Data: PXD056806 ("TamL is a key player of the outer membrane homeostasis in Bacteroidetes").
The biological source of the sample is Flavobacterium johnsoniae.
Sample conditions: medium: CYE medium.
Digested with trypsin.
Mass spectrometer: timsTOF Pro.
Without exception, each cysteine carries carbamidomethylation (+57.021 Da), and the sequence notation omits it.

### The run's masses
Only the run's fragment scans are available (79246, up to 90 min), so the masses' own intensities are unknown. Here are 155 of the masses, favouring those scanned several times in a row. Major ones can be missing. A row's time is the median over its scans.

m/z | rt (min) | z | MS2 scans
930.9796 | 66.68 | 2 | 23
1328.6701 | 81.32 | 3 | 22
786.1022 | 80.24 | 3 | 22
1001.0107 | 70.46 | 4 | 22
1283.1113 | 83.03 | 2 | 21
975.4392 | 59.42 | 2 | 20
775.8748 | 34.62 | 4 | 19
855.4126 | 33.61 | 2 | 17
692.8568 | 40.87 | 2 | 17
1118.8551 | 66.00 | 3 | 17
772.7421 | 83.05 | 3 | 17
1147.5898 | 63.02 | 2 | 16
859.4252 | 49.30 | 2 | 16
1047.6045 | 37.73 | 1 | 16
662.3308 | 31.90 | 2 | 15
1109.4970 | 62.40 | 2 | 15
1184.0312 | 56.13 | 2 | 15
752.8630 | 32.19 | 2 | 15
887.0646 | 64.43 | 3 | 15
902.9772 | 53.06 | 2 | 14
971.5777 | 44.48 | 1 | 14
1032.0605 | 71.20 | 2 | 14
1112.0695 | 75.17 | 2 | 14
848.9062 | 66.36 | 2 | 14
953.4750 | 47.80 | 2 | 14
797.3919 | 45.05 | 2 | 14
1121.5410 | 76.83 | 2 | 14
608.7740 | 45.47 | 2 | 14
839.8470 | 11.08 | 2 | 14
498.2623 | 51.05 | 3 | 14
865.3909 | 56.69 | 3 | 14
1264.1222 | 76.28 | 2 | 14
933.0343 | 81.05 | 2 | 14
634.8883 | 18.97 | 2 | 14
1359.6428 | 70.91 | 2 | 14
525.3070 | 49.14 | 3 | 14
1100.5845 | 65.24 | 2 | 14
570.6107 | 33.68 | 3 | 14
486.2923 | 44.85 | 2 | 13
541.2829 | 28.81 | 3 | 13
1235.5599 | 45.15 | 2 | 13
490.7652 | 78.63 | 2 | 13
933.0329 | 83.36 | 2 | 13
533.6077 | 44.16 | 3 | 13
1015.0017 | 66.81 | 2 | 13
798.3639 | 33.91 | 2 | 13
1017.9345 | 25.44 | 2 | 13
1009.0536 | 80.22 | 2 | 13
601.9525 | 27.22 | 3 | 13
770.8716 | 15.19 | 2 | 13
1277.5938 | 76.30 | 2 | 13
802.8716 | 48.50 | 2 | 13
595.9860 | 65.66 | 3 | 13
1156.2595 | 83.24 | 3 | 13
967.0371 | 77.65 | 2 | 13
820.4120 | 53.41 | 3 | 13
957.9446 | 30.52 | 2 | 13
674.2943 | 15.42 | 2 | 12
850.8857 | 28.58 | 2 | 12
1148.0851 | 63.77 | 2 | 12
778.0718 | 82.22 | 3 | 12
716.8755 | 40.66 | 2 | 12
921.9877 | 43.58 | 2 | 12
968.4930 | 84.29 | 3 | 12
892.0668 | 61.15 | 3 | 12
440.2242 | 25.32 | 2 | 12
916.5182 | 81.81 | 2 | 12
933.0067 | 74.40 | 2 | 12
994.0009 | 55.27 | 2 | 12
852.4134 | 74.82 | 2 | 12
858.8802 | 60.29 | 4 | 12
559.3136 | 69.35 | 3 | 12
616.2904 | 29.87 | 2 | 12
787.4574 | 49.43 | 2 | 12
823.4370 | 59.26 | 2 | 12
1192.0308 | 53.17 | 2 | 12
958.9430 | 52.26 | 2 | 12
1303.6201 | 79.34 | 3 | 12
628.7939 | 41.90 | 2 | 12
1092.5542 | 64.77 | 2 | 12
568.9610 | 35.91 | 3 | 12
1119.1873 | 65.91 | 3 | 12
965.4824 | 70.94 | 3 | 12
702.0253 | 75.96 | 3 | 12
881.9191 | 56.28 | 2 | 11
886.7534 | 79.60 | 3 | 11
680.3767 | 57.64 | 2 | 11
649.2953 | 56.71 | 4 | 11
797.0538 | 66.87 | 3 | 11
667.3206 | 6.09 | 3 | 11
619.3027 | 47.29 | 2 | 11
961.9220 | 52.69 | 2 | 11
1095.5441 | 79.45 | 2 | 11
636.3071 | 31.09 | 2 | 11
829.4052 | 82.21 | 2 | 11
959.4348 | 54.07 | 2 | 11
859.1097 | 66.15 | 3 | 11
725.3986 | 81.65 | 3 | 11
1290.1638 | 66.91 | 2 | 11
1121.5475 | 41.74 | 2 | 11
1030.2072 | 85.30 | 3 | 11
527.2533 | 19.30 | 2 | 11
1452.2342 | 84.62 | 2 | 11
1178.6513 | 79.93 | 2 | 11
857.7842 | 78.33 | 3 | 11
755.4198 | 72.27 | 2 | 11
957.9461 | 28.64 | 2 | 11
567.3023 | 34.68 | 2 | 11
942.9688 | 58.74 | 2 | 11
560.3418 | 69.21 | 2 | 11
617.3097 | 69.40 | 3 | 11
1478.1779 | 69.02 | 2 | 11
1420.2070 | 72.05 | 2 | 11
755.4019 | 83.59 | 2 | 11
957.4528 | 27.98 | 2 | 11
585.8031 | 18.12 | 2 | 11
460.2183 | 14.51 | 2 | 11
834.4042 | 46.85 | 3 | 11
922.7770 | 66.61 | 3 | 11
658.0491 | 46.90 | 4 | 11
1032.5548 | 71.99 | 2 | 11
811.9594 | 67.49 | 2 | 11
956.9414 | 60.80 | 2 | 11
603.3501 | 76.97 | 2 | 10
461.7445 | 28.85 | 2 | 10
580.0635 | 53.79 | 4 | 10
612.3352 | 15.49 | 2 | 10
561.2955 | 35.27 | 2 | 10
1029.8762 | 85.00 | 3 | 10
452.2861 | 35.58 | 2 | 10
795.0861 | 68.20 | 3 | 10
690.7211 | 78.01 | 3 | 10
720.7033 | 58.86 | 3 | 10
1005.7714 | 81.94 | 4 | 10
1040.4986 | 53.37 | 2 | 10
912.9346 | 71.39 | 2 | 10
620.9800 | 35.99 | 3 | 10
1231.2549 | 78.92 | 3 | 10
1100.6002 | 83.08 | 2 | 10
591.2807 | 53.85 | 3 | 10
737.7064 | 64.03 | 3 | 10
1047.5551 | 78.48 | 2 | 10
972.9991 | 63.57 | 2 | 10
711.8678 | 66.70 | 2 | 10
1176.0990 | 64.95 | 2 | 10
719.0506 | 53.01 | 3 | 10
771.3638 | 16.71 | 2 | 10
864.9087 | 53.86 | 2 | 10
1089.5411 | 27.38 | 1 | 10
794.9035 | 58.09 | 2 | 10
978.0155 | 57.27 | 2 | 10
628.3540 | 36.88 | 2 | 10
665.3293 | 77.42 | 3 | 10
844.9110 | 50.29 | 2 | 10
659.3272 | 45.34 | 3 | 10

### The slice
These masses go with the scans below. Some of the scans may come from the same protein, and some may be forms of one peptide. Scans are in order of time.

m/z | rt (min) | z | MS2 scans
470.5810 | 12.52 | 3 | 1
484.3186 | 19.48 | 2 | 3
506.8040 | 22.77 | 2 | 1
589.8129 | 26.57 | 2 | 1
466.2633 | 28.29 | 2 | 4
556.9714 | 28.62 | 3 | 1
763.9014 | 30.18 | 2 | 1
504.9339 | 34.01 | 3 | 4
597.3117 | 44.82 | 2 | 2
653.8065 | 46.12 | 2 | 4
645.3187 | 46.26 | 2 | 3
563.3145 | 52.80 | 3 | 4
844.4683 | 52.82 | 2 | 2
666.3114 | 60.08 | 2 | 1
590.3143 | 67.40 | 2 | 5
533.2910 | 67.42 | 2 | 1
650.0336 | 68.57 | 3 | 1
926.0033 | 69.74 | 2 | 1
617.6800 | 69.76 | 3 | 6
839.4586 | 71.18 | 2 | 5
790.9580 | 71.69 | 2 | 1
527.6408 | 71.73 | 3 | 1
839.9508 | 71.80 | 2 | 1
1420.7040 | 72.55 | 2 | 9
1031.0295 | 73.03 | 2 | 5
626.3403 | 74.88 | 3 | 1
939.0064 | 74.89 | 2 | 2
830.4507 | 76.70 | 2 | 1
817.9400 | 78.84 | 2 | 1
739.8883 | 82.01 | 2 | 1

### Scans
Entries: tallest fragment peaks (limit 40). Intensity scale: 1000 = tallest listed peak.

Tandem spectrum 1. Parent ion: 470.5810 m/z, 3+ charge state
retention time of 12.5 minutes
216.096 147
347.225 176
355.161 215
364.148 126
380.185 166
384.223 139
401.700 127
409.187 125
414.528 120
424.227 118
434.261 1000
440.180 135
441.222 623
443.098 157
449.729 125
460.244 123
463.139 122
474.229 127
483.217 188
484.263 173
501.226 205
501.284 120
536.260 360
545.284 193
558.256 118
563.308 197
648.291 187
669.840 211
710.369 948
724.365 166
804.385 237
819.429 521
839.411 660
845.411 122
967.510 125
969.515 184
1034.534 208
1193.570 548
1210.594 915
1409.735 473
Assignment: AKNEKEFESSLK, probability 99%
Fragment assignments:
- 347.23: y3
- 364.15: int. FES
- 424.23: b7++
- 434.26: y4
- 484.26: y8++
- 545.28: y5-H2O
- 563.31: y5
- 669.84: y11++
- 710.37: y6
- 839.41: y7
- 967.51: y8
- 1193.57: y10-NH3
- 1210.59: y10
- 1409.74: precursor

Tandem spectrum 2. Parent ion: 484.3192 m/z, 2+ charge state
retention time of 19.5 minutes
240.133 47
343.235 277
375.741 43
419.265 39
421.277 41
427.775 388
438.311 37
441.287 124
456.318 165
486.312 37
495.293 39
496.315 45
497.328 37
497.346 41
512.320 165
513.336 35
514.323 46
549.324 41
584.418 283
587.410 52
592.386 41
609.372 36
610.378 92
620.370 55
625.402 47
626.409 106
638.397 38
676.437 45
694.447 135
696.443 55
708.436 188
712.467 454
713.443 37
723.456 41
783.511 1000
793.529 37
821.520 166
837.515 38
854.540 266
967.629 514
Assignment: LAAQKLPVK, probability 99%
Fragment assignments:
- 343.24: y3
- 419.27: y8-NH3++
- 427.78: y8++
- 456.32: y4
- 495.29: b5-NH3
- 512.32: b5
- 584.42: y5
- 625.40: b6
- 712.47: y6
- 783.51: y7
- 793.53: a8
- 821.52: b8
- 837.52: y8-NH3
- 854.54: y8
- 967.63: precursor

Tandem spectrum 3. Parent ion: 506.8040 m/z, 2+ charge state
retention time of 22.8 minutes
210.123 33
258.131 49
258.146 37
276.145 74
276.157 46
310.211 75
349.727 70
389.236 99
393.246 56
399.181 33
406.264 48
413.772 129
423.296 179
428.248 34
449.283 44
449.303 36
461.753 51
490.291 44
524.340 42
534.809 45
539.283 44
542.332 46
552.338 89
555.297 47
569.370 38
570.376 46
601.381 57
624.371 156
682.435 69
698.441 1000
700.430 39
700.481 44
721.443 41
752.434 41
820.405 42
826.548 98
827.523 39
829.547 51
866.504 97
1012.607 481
Assignment: DAKPVILEK, probability 99%
Fragment assignments:
- 258.15: y2-H2O
- 276.16: y2
- 310.21: int. PVI
- 349.73: y6++
- 389.24: y3
- 413.77: y7++
- 423.30: int. PVIL
- 552.34: int. PVILE
- 601.38: y5
- 624.37: b6
- 698.44: y6
- 826.55: y7
- 866.50: b8
- 1012.61: precursor

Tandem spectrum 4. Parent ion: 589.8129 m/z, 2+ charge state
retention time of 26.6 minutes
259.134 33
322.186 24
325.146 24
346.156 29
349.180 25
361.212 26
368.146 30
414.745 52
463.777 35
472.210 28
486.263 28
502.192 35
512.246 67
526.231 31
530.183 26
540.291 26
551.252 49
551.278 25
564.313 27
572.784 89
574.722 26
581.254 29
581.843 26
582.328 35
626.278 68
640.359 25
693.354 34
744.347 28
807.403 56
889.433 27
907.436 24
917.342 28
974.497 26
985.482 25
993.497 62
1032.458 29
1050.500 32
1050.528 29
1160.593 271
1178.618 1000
Assignment: KGSVNEEIFR, probability 90%
Fragment assignments:
- 322.19: y2
- 486.26: b5
- 564.31: y4
- 693.35: y5
- 744.35: b7
- 807.40: y6
- 889.43: y7-NH3
- 993.50: y8
- 1050.53: y9
- 1178.62: precursor

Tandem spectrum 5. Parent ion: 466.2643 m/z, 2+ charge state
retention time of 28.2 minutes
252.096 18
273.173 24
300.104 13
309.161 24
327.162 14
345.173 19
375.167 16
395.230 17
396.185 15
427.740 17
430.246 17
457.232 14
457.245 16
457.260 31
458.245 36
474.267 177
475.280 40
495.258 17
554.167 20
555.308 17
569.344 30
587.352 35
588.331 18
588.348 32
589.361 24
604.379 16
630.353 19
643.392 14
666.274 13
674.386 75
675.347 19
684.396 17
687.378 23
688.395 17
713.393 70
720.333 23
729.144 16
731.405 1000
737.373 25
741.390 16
Assignment: SLGSLPTTR, probability 50%; else SIGSLPTTR, probability 50%
Fragment assignments for the first candidate:
- 327.16: b4-H2O
- 345.17: b4
- 457.25: y4-NH3
- 457.26: precursor-H2O++
- 474.27: y4
- 555.31: b6
- 569.34: y5-H2O
- 587.35: y5
- 674.39: y6
- 713.39: y7-H2O
- 731.41: y7

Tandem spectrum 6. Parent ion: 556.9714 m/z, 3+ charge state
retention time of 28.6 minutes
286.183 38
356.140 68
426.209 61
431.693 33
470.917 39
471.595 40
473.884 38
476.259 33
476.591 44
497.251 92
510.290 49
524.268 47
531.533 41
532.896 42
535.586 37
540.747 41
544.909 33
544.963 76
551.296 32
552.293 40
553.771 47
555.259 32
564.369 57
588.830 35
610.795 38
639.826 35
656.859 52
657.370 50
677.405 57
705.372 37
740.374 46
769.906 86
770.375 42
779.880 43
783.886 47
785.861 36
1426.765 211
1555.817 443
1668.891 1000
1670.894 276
Assignment: IENHRDNLNFLKR, probability 99%
Fragment assignments:
- 286.18: y2-NH3
- 431.69: b7-NH3++
- 476.26: y11+++
- 476.59: y11+++ isotope
- 510.29: y8++
- 551.30: precursor-NH3+++
- 553.77: b9++
- 656.86: y10++
- 677.41: y5
- 705.37: y11-NH3++
- 769.91: y12-NH3++
- 1426.77: y11
- 1555.82: y12
- 1668.89: precursor

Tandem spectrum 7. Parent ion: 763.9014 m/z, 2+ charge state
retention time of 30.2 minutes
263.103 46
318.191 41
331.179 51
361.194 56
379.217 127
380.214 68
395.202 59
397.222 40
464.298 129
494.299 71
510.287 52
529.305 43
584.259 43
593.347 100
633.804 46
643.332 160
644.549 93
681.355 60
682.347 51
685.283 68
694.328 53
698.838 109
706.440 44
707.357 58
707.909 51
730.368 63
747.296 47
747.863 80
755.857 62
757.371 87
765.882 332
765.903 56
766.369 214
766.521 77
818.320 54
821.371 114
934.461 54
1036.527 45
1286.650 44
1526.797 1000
Assignment: LQHITLEYTGSHK, probability 90%
Fragment assignments:
- 361.19: b3-H2O
- 593.35: b5
- 643.33: y11++
- 682.35: b12-NH3++
- 698.84: y12-NH3++
- 707.36: y12++
- 821.37: y7
- 934.46: y8
- 1526.80: precursor

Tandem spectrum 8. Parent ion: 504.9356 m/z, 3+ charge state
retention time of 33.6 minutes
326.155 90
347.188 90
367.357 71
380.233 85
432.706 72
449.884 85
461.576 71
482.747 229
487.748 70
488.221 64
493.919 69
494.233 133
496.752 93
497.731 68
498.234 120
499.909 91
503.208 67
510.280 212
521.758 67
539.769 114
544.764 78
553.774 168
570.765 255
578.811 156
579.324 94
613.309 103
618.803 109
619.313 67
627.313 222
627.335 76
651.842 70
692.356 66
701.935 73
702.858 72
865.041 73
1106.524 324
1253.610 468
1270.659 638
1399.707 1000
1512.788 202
Against scan 6, the neutral mass is about 156.11 Da lighter. Recurring here: scan 6's b9++. Moved by the same mass, divided by the ion's charge: scan 6's y10++ to 578.81 (y9++ here), y11 to 1270.66 (y10 here), y12 to 1399.71 (y11 here).
Assignment: IENHRDNLNFLK, probability 99%
Fragment assignments:
- 487.75: b8-H2O++
- 494.23: b4
- 496.75: b8++
- 510.28: y8++
- 544.76: b9-H2O++
- 553.77: b9++
- 578.81: y9++
- 618.80: b10-NH3++
- 627.31: b10++
- 1106.52: b9
- 1253.61: b10
- 1270.66: y10
- 1399.71: y11
- 1512.79: precursor

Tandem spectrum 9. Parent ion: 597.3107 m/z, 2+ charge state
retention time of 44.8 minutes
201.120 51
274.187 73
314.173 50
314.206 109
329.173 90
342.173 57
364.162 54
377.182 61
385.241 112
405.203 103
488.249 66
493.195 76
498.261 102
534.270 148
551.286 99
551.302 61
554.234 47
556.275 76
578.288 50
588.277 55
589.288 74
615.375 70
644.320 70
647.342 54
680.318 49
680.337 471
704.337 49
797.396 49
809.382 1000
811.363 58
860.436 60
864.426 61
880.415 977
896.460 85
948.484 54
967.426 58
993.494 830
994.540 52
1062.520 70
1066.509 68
Assignment: SILAEEYNVR, probability 99%
Fragment assignments:
- 201.12: b2
- 274.19: y2
- 314.21: b3
- 377.18: int. YNV
- 385.24: b4
- 488.25: y8-H2O++
- 534.27: y4-NH3
- 551.29: y4
- 680.34: y5
- 809.38: y6
- 880.42: y7
- 993.49: y8

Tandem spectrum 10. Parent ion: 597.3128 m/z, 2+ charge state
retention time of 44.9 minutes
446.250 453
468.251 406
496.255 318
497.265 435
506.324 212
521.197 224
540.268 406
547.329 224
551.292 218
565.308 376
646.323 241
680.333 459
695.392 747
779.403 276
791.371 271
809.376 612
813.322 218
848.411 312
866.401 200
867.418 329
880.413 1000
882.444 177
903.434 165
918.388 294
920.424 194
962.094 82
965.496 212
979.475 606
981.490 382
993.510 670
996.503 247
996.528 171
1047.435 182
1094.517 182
The same precursor as scan 9 and at about the same time. The peaks in common include scan 9's y4, y5, y6 and y7.
Assignment: SILAEEYNVR, probability 99%
Fragment assignments:
- 551.29: y4
- 680.33: y5
- 791.37: y6-H2O
- 809.38: y6
- 880.41: y7

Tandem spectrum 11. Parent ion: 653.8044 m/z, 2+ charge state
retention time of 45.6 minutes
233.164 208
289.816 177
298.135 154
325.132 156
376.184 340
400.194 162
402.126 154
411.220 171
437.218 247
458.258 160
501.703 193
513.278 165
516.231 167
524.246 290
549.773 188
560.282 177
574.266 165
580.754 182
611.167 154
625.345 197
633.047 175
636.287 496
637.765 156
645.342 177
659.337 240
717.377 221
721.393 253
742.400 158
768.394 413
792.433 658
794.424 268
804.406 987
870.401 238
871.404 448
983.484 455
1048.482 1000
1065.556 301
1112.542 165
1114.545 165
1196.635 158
Assignment: GHELSN[Deamidated]GM[Oxidation]FGIK, probability 45%
Fragment assignments:
- 437.22: b4
- 524.25: b5
- 580.75: b11++
- 870.40: y8
- 983.48: y9

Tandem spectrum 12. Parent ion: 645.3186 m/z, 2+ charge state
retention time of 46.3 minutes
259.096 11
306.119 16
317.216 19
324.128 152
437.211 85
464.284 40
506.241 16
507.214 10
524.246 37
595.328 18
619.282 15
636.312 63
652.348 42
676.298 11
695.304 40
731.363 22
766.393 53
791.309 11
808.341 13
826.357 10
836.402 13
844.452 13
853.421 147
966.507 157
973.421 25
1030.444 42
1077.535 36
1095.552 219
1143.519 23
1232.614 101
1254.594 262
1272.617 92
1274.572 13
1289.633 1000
Assignment: GHELSNGMFGIK, probability 99%
Fragment assignments:
- 306.12: b3-H2O
- 317.22: y3
- 324.13: b3
- 437.21: b4
- 464.28: y4
- 506.24: b5-H2O
- 507.21: b10-NH3++
- 524.25: b5
- 595.33: y5
- 636.31: precursor-H2O++
- 652.35: y6
- 695.30: b7
- 766.39: y7
- 808.34: b8-H2O
- 826.36: b8
- 836.40: y8-NH3
- 853.42: y8
- 966.51: y9
- 973.42: b9
- 1030.44: b10
- 1077.54: y10-H2O
- 1095.55: y10
- 1143.52: b11
- 1232.61: y11
- 1289.63: precursor

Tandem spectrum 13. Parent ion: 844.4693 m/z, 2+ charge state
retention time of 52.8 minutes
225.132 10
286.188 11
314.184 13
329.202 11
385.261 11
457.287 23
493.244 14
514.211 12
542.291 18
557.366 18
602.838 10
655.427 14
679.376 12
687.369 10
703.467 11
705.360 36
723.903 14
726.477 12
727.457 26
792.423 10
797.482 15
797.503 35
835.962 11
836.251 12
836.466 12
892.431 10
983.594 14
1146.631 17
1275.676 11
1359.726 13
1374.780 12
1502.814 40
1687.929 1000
Assignment: GKGAVEYWAAVVKPGR, probability 99%
Fragment assignments:
- 225.13: b3-H2O
- 286.19: a4
- 314.18: b4
- 457.29: y4
- 542.29: b6
- 655.43: y6
- 679.38: y12-NH3++
- 705.36: b7
- 797.50: y8
- 835.96: precursor-NH3++
- 836.47: precursor-NH3++ isotope
- 983.59: y9
- 1146.63: y10
- 1275.68: y11
- 1359.73: b13
- 1374.78: y12
- 1502.81: y14
- 1687.93: precursor

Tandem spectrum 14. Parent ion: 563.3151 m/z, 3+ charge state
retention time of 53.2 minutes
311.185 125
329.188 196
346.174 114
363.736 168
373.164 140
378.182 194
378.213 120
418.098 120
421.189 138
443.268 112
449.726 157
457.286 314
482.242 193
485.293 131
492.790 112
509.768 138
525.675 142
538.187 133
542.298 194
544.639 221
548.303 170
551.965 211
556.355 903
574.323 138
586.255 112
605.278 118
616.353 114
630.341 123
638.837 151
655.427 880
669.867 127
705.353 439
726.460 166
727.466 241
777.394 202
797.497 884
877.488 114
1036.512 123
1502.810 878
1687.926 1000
The same neutral mass as scan 13, at another charge and at about the same time. The peaks in common include that scan's b6, b7, y4, y6, y8 and y14.
Assignment: GKGAVEYWAAVVKPGR, probability 99%
Fragment assignments:
- 329.19: y3
- 363.74: y7++
- 457.29: y4
- 542.30: b6
- 556.36: y5
- 655.43: y6
- 705.35: b7
- 726.46: y7
- 797.50: y8
- 1502.81: y14
- 1687.93: precursor

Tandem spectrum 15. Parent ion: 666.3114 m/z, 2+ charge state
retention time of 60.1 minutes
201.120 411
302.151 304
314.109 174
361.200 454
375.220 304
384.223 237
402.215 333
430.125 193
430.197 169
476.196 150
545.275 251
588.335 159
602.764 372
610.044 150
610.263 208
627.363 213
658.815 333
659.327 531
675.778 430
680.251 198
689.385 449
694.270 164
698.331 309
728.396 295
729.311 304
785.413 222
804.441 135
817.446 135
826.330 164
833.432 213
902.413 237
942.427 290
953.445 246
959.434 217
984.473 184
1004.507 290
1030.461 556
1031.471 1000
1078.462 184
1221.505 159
Assignment: IGMAGGFCYIDK, probability 90%
Fragment assignments:
- 302.15: b3
- 375.22: y3
- 698.33: y5
- 902.41: y7
- 959.43: y8
- 1030.46: y9

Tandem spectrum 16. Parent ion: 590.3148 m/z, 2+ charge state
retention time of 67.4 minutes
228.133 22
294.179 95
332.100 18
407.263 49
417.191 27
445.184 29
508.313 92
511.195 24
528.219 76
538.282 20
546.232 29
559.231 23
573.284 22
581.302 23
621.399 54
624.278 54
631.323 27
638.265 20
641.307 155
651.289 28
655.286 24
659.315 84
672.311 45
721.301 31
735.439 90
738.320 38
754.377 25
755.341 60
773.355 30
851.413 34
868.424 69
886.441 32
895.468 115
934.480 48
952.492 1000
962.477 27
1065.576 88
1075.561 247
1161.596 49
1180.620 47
Assignment: NIGCNLTIKF, probability 99%
Fragment assignments:
- 228.13: b2
- 294.18: y2
- 332.10: int. GCN
- 407.26: y3
- 417.19: a4
- 445.18: b4
- 508.31: y4
- 559.23: b5
- 581.30: precursor-H2O++
- 621.40: y5
- 655.29: b6-NH3
- 672.31: b6
- 735.44: y6
- 755.34: b7-H2O
- 773.36: b7
- 868.42: b8-H2O
- 886.44: b8
- 895.47: y7
- 934.48: y8-H2O
- 952.49: y8
- 1065.58: y9

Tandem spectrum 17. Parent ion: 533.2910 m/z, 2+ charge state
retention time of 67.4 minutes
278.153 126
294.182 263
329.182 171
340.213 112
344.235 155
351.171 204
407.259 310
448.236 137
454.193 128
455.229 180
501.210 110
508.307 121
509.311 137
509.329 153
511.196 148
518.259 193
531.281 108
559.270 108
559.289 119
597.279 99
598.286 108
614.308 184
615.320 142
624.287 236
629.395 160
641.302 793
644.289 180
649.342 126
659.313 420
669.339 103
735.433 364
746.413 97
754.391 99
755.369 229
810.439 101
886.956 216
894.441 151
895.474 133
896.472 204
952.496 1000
Compared with scan 16, the neutral mass is about 114.05 Da lighter. Recurring here: that scan's y2, y3, y4, y6, y7 and y8. Moved by the same mass: scan 16's b7 to 659.31 (b6 here).
Assignment: IGCNLTIKF, probability 99%
Fragment assignments:
- 294.18: y2
- 329.18: int. NLT
- 407.26: y3
- 448.24: y7++
- 508.31: y4
- 641.30: b6-H2O
- 659.31: b6
- 735.43: y6
- 754.39: b7-H2O
- 755.37: b7-NH3
- 895.47: y7
- 952.50: y8

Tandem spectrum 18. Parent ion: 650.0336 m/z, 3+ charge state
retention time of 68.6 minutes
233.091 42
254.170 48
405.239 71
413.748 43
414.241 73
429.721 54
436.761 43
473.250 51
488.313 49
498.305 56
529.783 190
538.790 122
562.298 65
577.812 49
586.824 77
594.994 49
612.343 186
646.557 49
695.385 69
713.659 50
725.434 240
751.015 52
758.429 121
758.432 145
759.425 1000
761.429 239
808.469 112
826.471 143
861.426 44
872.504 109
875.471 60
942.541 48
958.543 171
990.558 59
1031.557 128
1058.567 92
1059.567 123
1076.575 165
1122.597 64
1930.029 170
Assignment: LREVNITYSLPSSLVQ[Deamidated]K, probability 85%
Fragment assignments:
- 413.75: b7++
- 436.76: y8++
- 488.31: y4
- 498.31: b4
- 529.78: b9-H2O++
- 538.79: b9++
- 586.82: b10-NH3++
- 612.34: b5
- 725.43: b6
- 759.43: y7
- 808.47: b7-H2O
- 826.47: b7
- 872.50: y8
- 1058.57: b9-H2O
- 1059.57: b9-NH3
- 1076.58: b9
- 1122.60: y10

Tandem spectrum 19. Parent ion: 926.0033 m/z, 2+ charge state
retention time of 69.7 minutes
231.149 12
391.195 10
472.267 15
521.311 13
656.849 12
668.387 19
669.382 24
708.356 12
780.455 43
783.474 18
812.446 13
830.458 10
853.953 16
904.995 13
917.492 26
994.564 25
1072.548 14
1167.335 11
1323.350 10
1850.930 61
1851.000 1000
Assignment: TKLEEQQNVLFFNIK, probability 60%
Fragment assignments:
- 521.31: y4
- 656.85: b11-H2O++
- 668.39: y5
- 917.49: precursor-NH3++
- 994.56: y8
- 1851.00: precursor

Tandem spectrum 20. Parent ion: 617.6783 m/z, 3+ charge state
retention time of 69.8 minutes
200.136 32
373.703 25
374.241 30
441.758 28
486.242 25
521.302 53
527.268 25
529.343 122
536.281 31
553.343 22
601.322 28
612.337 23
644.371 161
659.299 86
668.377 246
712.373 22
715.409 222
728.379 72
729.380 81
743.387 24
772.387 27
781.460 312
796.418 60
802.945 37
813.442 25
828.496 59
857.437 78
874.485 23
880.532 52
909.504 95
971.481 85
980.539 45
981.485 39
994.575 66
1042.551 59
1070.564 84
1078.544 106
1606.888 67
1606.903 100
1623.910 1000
Assignment: TKLEEQQNVLFFNIK, probability 90%
Fragment assignments:
- 374.24: y3
- 486.24: b8++
- 521.30: y4
- 527.27: b9-NH3++
- 601.32: b5
- 668.38: y5
- 729.38: b6
- 781.46: y6
- 796.42: b13++
- 857.44: b7
- 880.53: y7
- 971.48: b8
- 994.58: y8
- 1042.55: a9
- 1070.56: b9
Probable co-eluting peptide: HYLMNIPTNDIDLYK, charge 3, m/z 617.31; its peaks: b5 659.30, b6 772.39, y8 981.49, y9 1078.54

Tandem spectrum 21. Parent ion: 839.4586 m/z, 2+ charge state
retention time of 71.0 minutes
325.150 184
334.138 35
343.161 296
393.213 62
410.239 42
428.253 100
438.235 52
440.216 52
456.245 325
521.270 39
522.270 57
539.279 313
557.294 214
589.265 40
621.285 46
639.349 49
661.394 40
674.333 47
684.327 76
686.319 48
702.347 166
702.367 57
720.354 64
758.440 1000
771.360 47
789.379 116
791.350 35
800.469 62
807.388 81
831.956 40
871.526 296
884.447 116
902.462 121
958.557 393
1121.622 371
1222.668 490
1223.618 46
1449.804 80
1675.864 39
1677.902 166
Assignment: EVNITYSLPSSLVQK, probability 99%
Fragment assignments:
- 325.15: b3-H2O
- 343.16: b3
- 428.25: a4
- 438.24: b4-H2O
- 456.25: b4
- 539.28: b5-H2O
- 557.29: b5
- 661.39: y6
- 702.35: b6-H2O
- 720.35: b6
- 758.44: y7
- 789.38: b7-H2O
- 807.39: b7
- 871.53: y8
- 902.46: b8-H2O
- 958.56: y9
- 1121.62: y10
- 1222.67: y11
- 1449.80: y13
- 1677.90: precursor

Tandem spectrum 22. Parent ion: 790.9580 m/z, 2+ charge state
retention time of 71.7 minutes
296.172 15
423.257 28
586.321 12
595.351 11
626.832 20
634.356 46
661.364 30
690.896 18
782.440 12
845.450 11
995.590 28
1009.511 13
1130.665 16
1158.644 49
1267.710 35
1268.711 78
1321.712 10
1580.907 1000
Assignment: SIIPLRDSLYYLK, probability 90%
Fragment assignments:
- 423.26: y3
- 586.32: y4
- 634.36: y10++
- 661.36: b11++
- 690.90: y11++
- 782.44: precursor-NH3++
- 995.59: b9
- 1158.64: b10
- 1267.71: y10
- 1321.71: b11
- 1580.91: precursor

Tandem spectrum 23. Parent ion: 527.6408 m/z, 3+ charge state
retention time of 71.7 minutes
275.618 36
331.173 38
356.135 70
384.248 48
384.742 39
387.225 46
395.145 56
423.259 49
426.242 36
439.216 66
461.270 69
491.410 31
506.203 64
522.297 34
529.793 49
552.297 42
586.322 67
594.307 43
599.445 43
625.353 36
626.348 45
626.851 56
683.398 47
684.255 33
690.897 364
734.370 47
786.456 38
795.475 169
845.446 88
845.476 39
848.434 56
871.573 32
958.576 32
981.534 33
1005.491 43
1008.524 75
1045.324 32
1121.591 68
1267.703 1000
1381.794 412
Same neutral mass as scan 22, in a different charge state and at about the same time. Recurring here: scan 22's y3, y4, y10 and y11++.
Assignment: SIIPLRDSLYYLK, probability 90%
Fragment assignments:
- 423.26: y3
- 586.32: y4
- 625.35: y10-H2O++
- 690.90: y11++
- 795.48: b7
- 1267.70: y10

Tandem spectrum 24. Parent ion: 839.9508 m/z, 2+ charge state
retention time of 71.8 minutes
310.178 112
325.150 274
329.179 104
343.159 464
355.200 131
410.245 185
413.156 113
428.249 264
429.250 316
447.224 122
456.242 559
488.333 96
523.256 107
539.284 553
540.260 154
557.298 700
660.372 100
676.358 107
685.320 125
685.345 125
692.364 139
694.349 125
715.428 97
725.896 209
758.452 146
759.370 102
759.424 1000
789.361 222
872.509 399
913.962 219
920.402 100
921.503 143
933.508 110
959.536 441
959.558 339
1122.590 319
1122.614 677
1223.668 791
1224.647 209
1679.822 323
Against scan 21, this peptide measures about 0.98 Da heavier. The peaks in common include scan 21's b3, b4 and b5. Moved by the same mass: scan 21's y7 to 759.42, y8 to 872.51, y9 to 959.54, y10 to 1122.61, y11 to 1223.67.
Assignment: EVNITYSLPSSLVQ[Deamidated]K, probability 90%
Fragment assignments:
- 325.15: b3-H2O
- 329.18: int. NIT
- 343.16: b3
- 428.25: y8-NH3++
- 456.24: b4
- 539.28: b5-H2O
- 540.26: b5-NH3
- 557.30: b5
- 725.90: y13++
- 759.42: y7
- 872.51: y8
- 959.54: y9
- 1122.61: y10
- 1223.67: y11

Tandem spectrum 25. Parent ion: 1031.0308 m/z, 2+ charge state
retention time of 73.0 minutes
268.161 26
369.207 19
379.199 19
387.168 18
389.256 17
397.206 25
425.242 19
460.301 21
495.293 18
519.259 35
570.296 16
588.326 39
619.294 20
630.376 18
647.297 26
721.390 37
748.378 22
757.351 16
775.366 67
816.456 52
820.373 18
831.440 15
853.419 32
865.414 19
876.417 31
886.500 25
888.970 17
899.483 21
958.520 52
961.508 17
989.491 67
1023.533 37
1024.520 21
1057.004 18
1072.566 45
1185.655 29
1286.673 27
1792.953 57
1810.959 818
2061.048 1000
Assignment: not identified

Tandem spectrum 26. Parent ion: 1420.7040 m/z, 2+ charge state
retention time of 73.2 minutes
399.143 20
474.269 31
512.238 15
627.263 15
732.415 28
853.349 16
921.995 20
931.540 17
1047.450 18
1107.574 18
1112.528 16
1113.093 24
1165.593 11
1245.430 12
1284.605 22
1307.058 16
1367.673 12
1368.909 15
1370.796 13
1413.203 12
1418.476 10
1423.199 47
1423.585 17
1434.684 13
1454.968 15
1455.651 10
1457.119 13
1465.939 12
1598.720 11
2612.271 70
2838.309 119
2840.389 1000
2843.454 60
Assignment: N[Deamidated]IPDADPESGLGSNVGSQGLSIGSLPTTR, probability 55%
Fragment assignments:
- 474.27: y4
- 512.24: b5
- 627.26: b6
- 853.35: b8
- 1107.57: y23++
- 2612.27: y27
- 2840.39: precursor

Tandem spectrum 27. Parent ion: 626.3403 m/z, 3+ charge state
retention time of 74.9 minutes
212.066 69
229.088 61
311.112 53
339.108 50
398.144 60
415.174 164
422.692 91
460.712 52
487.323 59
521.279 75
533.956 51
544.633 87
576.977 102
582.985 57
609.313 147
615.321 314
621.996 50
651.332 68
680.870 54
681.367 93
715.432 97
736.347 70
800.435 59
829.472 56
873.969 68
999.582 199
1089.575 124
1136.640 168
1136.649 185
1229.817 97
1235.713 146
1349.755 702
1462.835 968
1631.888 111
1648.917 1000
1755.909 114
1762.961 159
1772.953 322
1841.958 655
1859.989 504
Assignment: NNWLNVHGLNDINLLK, probability 99%
Fragment assignments:
- 212.07: b2-NH3
- 398.14: b3-NH3
- 415.17: b3
- 487.32: y4
- 715.43: y6
- 829.47: y7
- 999.58: y9
- 1136.64: y10
- 1235.71: y11
- 1349.76: y12
- 1462.84: y13
- 1631.89: y14-NH3
- 1648.92: y14
- 1762.96: y15

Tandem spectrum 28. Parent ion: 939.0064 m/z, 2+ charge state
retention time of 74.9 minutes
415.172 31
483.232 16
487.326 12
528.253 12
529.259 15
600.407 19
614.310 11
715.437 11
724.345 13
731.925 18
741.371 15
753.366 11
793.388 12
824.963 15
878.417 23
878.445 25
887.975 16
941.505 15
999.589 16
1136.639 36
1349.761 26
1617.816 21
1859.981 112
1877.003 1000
The same neutral mass as scan 27, at another charge and at about the same time. Shared peaks include scan 27's b3, y4, y6, y9, y10 and y12.
Assignment: NNWLNVHGLNDINLLK, probability 99%
Fragment assignments:
- 415.17: b3
- 487.33: y4
- 528.25: b4
- 600.41: y5
- 715.44: y6
- 724.35: b6-NH3
- 731.93: y13++
- 741.37: b6
- 824.96: y14++
- 878.42: b7
- 999.59: y9
- 1136.64: y10
- 1349.76: y12
- 1617.82: b14
- 1877.00: precursor

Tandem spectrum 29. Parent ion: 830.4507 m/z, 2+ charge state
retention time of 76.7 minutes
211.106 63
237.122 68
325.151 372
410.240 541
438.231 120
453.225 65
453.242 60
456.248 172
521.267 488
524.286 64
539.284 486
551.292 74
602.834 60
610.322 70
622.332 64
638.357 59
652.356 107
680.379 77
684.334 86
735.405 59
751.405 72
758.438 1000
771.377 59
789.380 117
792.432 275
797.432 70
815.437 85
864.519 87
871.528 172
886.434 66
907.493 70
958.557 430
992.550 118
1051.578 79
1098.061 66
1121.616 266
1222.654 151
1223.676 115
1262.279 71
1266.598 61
Against scan 21, the neutral mass is about 18.02 Da lighter. Recurring here: that scan's y7, y8, y9, y10 and y11. Shifted by that mass: that scan's b3 to 325.15, b4 to 438.23, b5 to 539.28, b7 to 789.38.
Assignment: [Glu->pyro-Glu]-EVNITYSLPSSLVQK, probability 75%
Fragment assignments:
- 211.11: b2
- 325.15: b3
- 410.24: a4
- 438.23: b4
- 521.27: b5-H2O
- 539.28: b5
- 602.83: y11-H2O++
- 684.33: b6-H2O
- 758.44: y7
- 771.38: b7-H2O
- 789.38: b7
- 871.53: y8
- 958.56: y9
- 1121.62: y10
- 1222.65: y11

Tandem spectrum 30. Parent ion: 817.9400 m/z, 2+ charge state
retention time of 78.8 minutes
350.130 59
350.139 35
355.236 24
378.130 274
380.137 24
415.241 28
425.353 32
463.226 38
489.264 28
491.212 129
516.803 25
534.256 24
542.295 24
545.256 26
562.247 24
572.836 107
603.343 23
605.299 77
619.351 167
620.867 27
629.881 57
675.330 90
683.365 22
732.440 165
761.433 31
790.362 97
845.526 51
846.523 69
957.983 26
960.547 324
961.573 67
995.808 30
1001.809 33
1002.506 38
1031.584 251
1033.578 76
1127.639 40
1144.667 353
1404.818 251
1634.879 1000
Assignment: DDFLLADILNTTKR, probability 99%
Fragment assignments:
- 350.13: a3
- 378.13: b3
- 491.21: b4
- 572.84: y10++
- 619.35: y5
- 620.87: y11-NH3++
- 675.33: b6
- 732.44: y6
- 790.36: b7
- 845.53: y7
- 960.55: y8
- 1031.58: y9
- 1127.64: y10-NH3
- 1144.67: y10
- 1404.82: y12
- 1634.88: precursor

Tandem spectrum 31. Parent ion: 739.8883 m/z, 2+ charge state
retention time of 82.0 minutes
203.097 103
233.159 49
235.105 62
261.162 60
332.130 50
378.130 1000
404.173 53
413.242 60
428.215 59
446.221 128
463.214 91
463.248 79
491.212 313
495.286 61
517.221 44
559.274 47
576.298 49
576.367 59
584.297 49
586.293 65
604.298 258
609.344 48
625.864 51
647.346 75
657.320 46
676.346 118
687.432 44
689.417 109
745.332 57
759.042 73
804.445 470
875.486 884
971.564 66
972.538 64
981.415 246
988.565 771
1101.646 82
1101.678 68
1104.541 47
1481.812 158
Relative to scan 30, the neutral mass is about 156.10 Da lighter. The peaks in common include scan 30's b3 and b4. Moved by the same mass: that scan's y5 to 463.25 (y4 here), y7 to 689.42 (y6 here), y8 to 804.45 (y7 here), y9 to 875.49 (y8 here), y10 to 988.57 (y9 here).
Assignment: DDFLLADILNTTK, probability 99%
Fragment assignments:
- 378.13: b3
- 446.22: y4-NH3
- 463.21: a4
- 463.25: y4
- 491.21: b4
- 576.30: a5
- 586.29: b5-H2O
- 604.30: b5
- 657.32: b6-H2O
- 689.42: y6
- 804.45: y7
- 875.49: y8
- 988.57: y9
- 1101.65: y10

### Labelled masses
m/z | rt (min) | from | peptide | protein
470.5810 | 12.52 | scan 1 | AKNEKEFESSLK | Sec translocon accessory complex subunit YajC (A0A1M7C745)
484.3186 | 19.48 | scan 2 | LAAQKLPVK | rplP
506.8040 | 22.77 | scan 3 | DAKPVILEK | corA
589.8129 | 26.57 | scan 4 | KGSVNEEIFR | Na+/H+ antiporter (A5FCK8)
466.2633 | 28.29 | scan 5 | SLGSLPTTR (I or L uncertain) | SusC-like TonB-dependent receptor (A5FMY7)
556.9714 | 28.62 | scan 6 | IENHRDNLNFLKR | corA
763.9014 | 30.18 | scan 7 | LQHITLEYTGSHK | corA
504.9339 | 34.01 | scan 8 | IENHRDNLNFLK | corA
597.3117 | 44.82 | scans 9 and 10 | SILAEEYNVR | Na+/H+ antiporter (A5FCK8)
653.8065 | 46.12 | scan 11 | GHELSN[Deamidated]GM[Oxidation]FGIK (only a guess) | rplP, if the peptide is right
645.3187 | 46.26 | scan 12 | GHELSNGMFGIK | rplP
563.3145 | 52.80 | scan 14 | GKGAVEYWAAVVKPGR | rplP
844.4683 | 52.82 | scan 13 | GKGAVEYWAAVVKPGR | rplP
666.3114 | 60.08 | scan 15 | IGMAGGFCYIDK | Candidate beta-glycosyltransferase Glycosyltransferase family 2 (A5FMT3)
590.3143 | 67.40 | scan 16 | NIGCNLTIKF | SusC-like TonB-dependent receptor (A5FMY7)
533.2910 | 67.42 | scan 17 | IGCNLTIKF | SusC-like TonB-dependent receptor (A5FMY7)
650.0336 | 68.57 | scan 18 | LREVNITYSLPSSLVQ[Deamidated]K | SusC-like TonB-dependent receptor (A5FMY7)
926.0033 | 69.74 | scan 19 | TKLEEQQNVLFFNIK (uncertain) | corA, if the peptide is right
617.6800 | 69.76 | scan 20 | TKLEEQQNVLFFNIK | corA
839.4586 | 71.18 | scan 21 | EVNITYSLPSSLVQK | SusC-like TonB-dependent receptor (A5FMY7)
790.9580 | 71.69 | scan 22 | SIIPLRDSLYYLK | corA
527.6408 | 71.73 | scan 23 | SIIPLRDSLYYLK | corA
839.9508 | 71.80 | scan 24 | EVNITYSLPSSLVQ[Deamidated]K | SusC-like TonB-dependent receptor (A5FMY7)
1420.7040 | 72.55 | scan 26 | N[Deamidated]IPDADPESGLGSNVGSQGLSIGSLPTTR (uncertain) | SusC-like TonB-dependent receptor (A5FMY7), if the peptide is right
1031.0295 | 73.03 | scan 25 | unknown | -
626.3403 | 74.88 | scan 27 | NNWLNVHGLNDINLLK | corA
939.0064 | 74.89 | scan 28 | NNWLNVHGLNDINLLK | corA
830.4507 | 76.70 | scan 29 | [Glu->pyro-Glu]-EVNITYSLPSSLVQK (uncertain) | SusC-like TonB-dependent receptor (A5FMY7), if the peptide is right
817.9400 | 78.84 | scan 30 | DDFLLADILNTTKR | corA
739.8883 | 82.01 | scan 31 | DDFLLADILNTTK | corA

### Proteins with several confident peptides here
- Scans 2, 12, 13 and 14: 3 peptides of Large ribosomal subunit protein uL16 (rplP, A5FMZ3). These scans cover residues 24-35, 88-103 and 122-130 of its 141 residues. Scan 11 may belong here too.
- Scans 3, 6, 7, 8, 20, 22, 23, 27, 28, 30 and 31: 9 peptides of Magnesium transport protein CorA (corA, A0A1M5M5I4). These scans cover residues 12-24, 60-75, 84-112 and 203-237 of its 357 residues. Scan 19 may belong here too.
- Scans 4, 9 and 10: 2 peptides of Na+/H+ antiporter (Fjoh_4062, A5FCK8). These scans cover residues 413-422 and 504-513 of its 533 residues.
- Scans 5, 16, 17, 18, 21 and 24: 5 peptides of SusC-like TonB-dependent receptor (Fjoh_0403, A5FMY7). These scans cover residues 1008-1024 and 1065-1083 of its 1083 residues. Scans 26 and 29 may belong here too.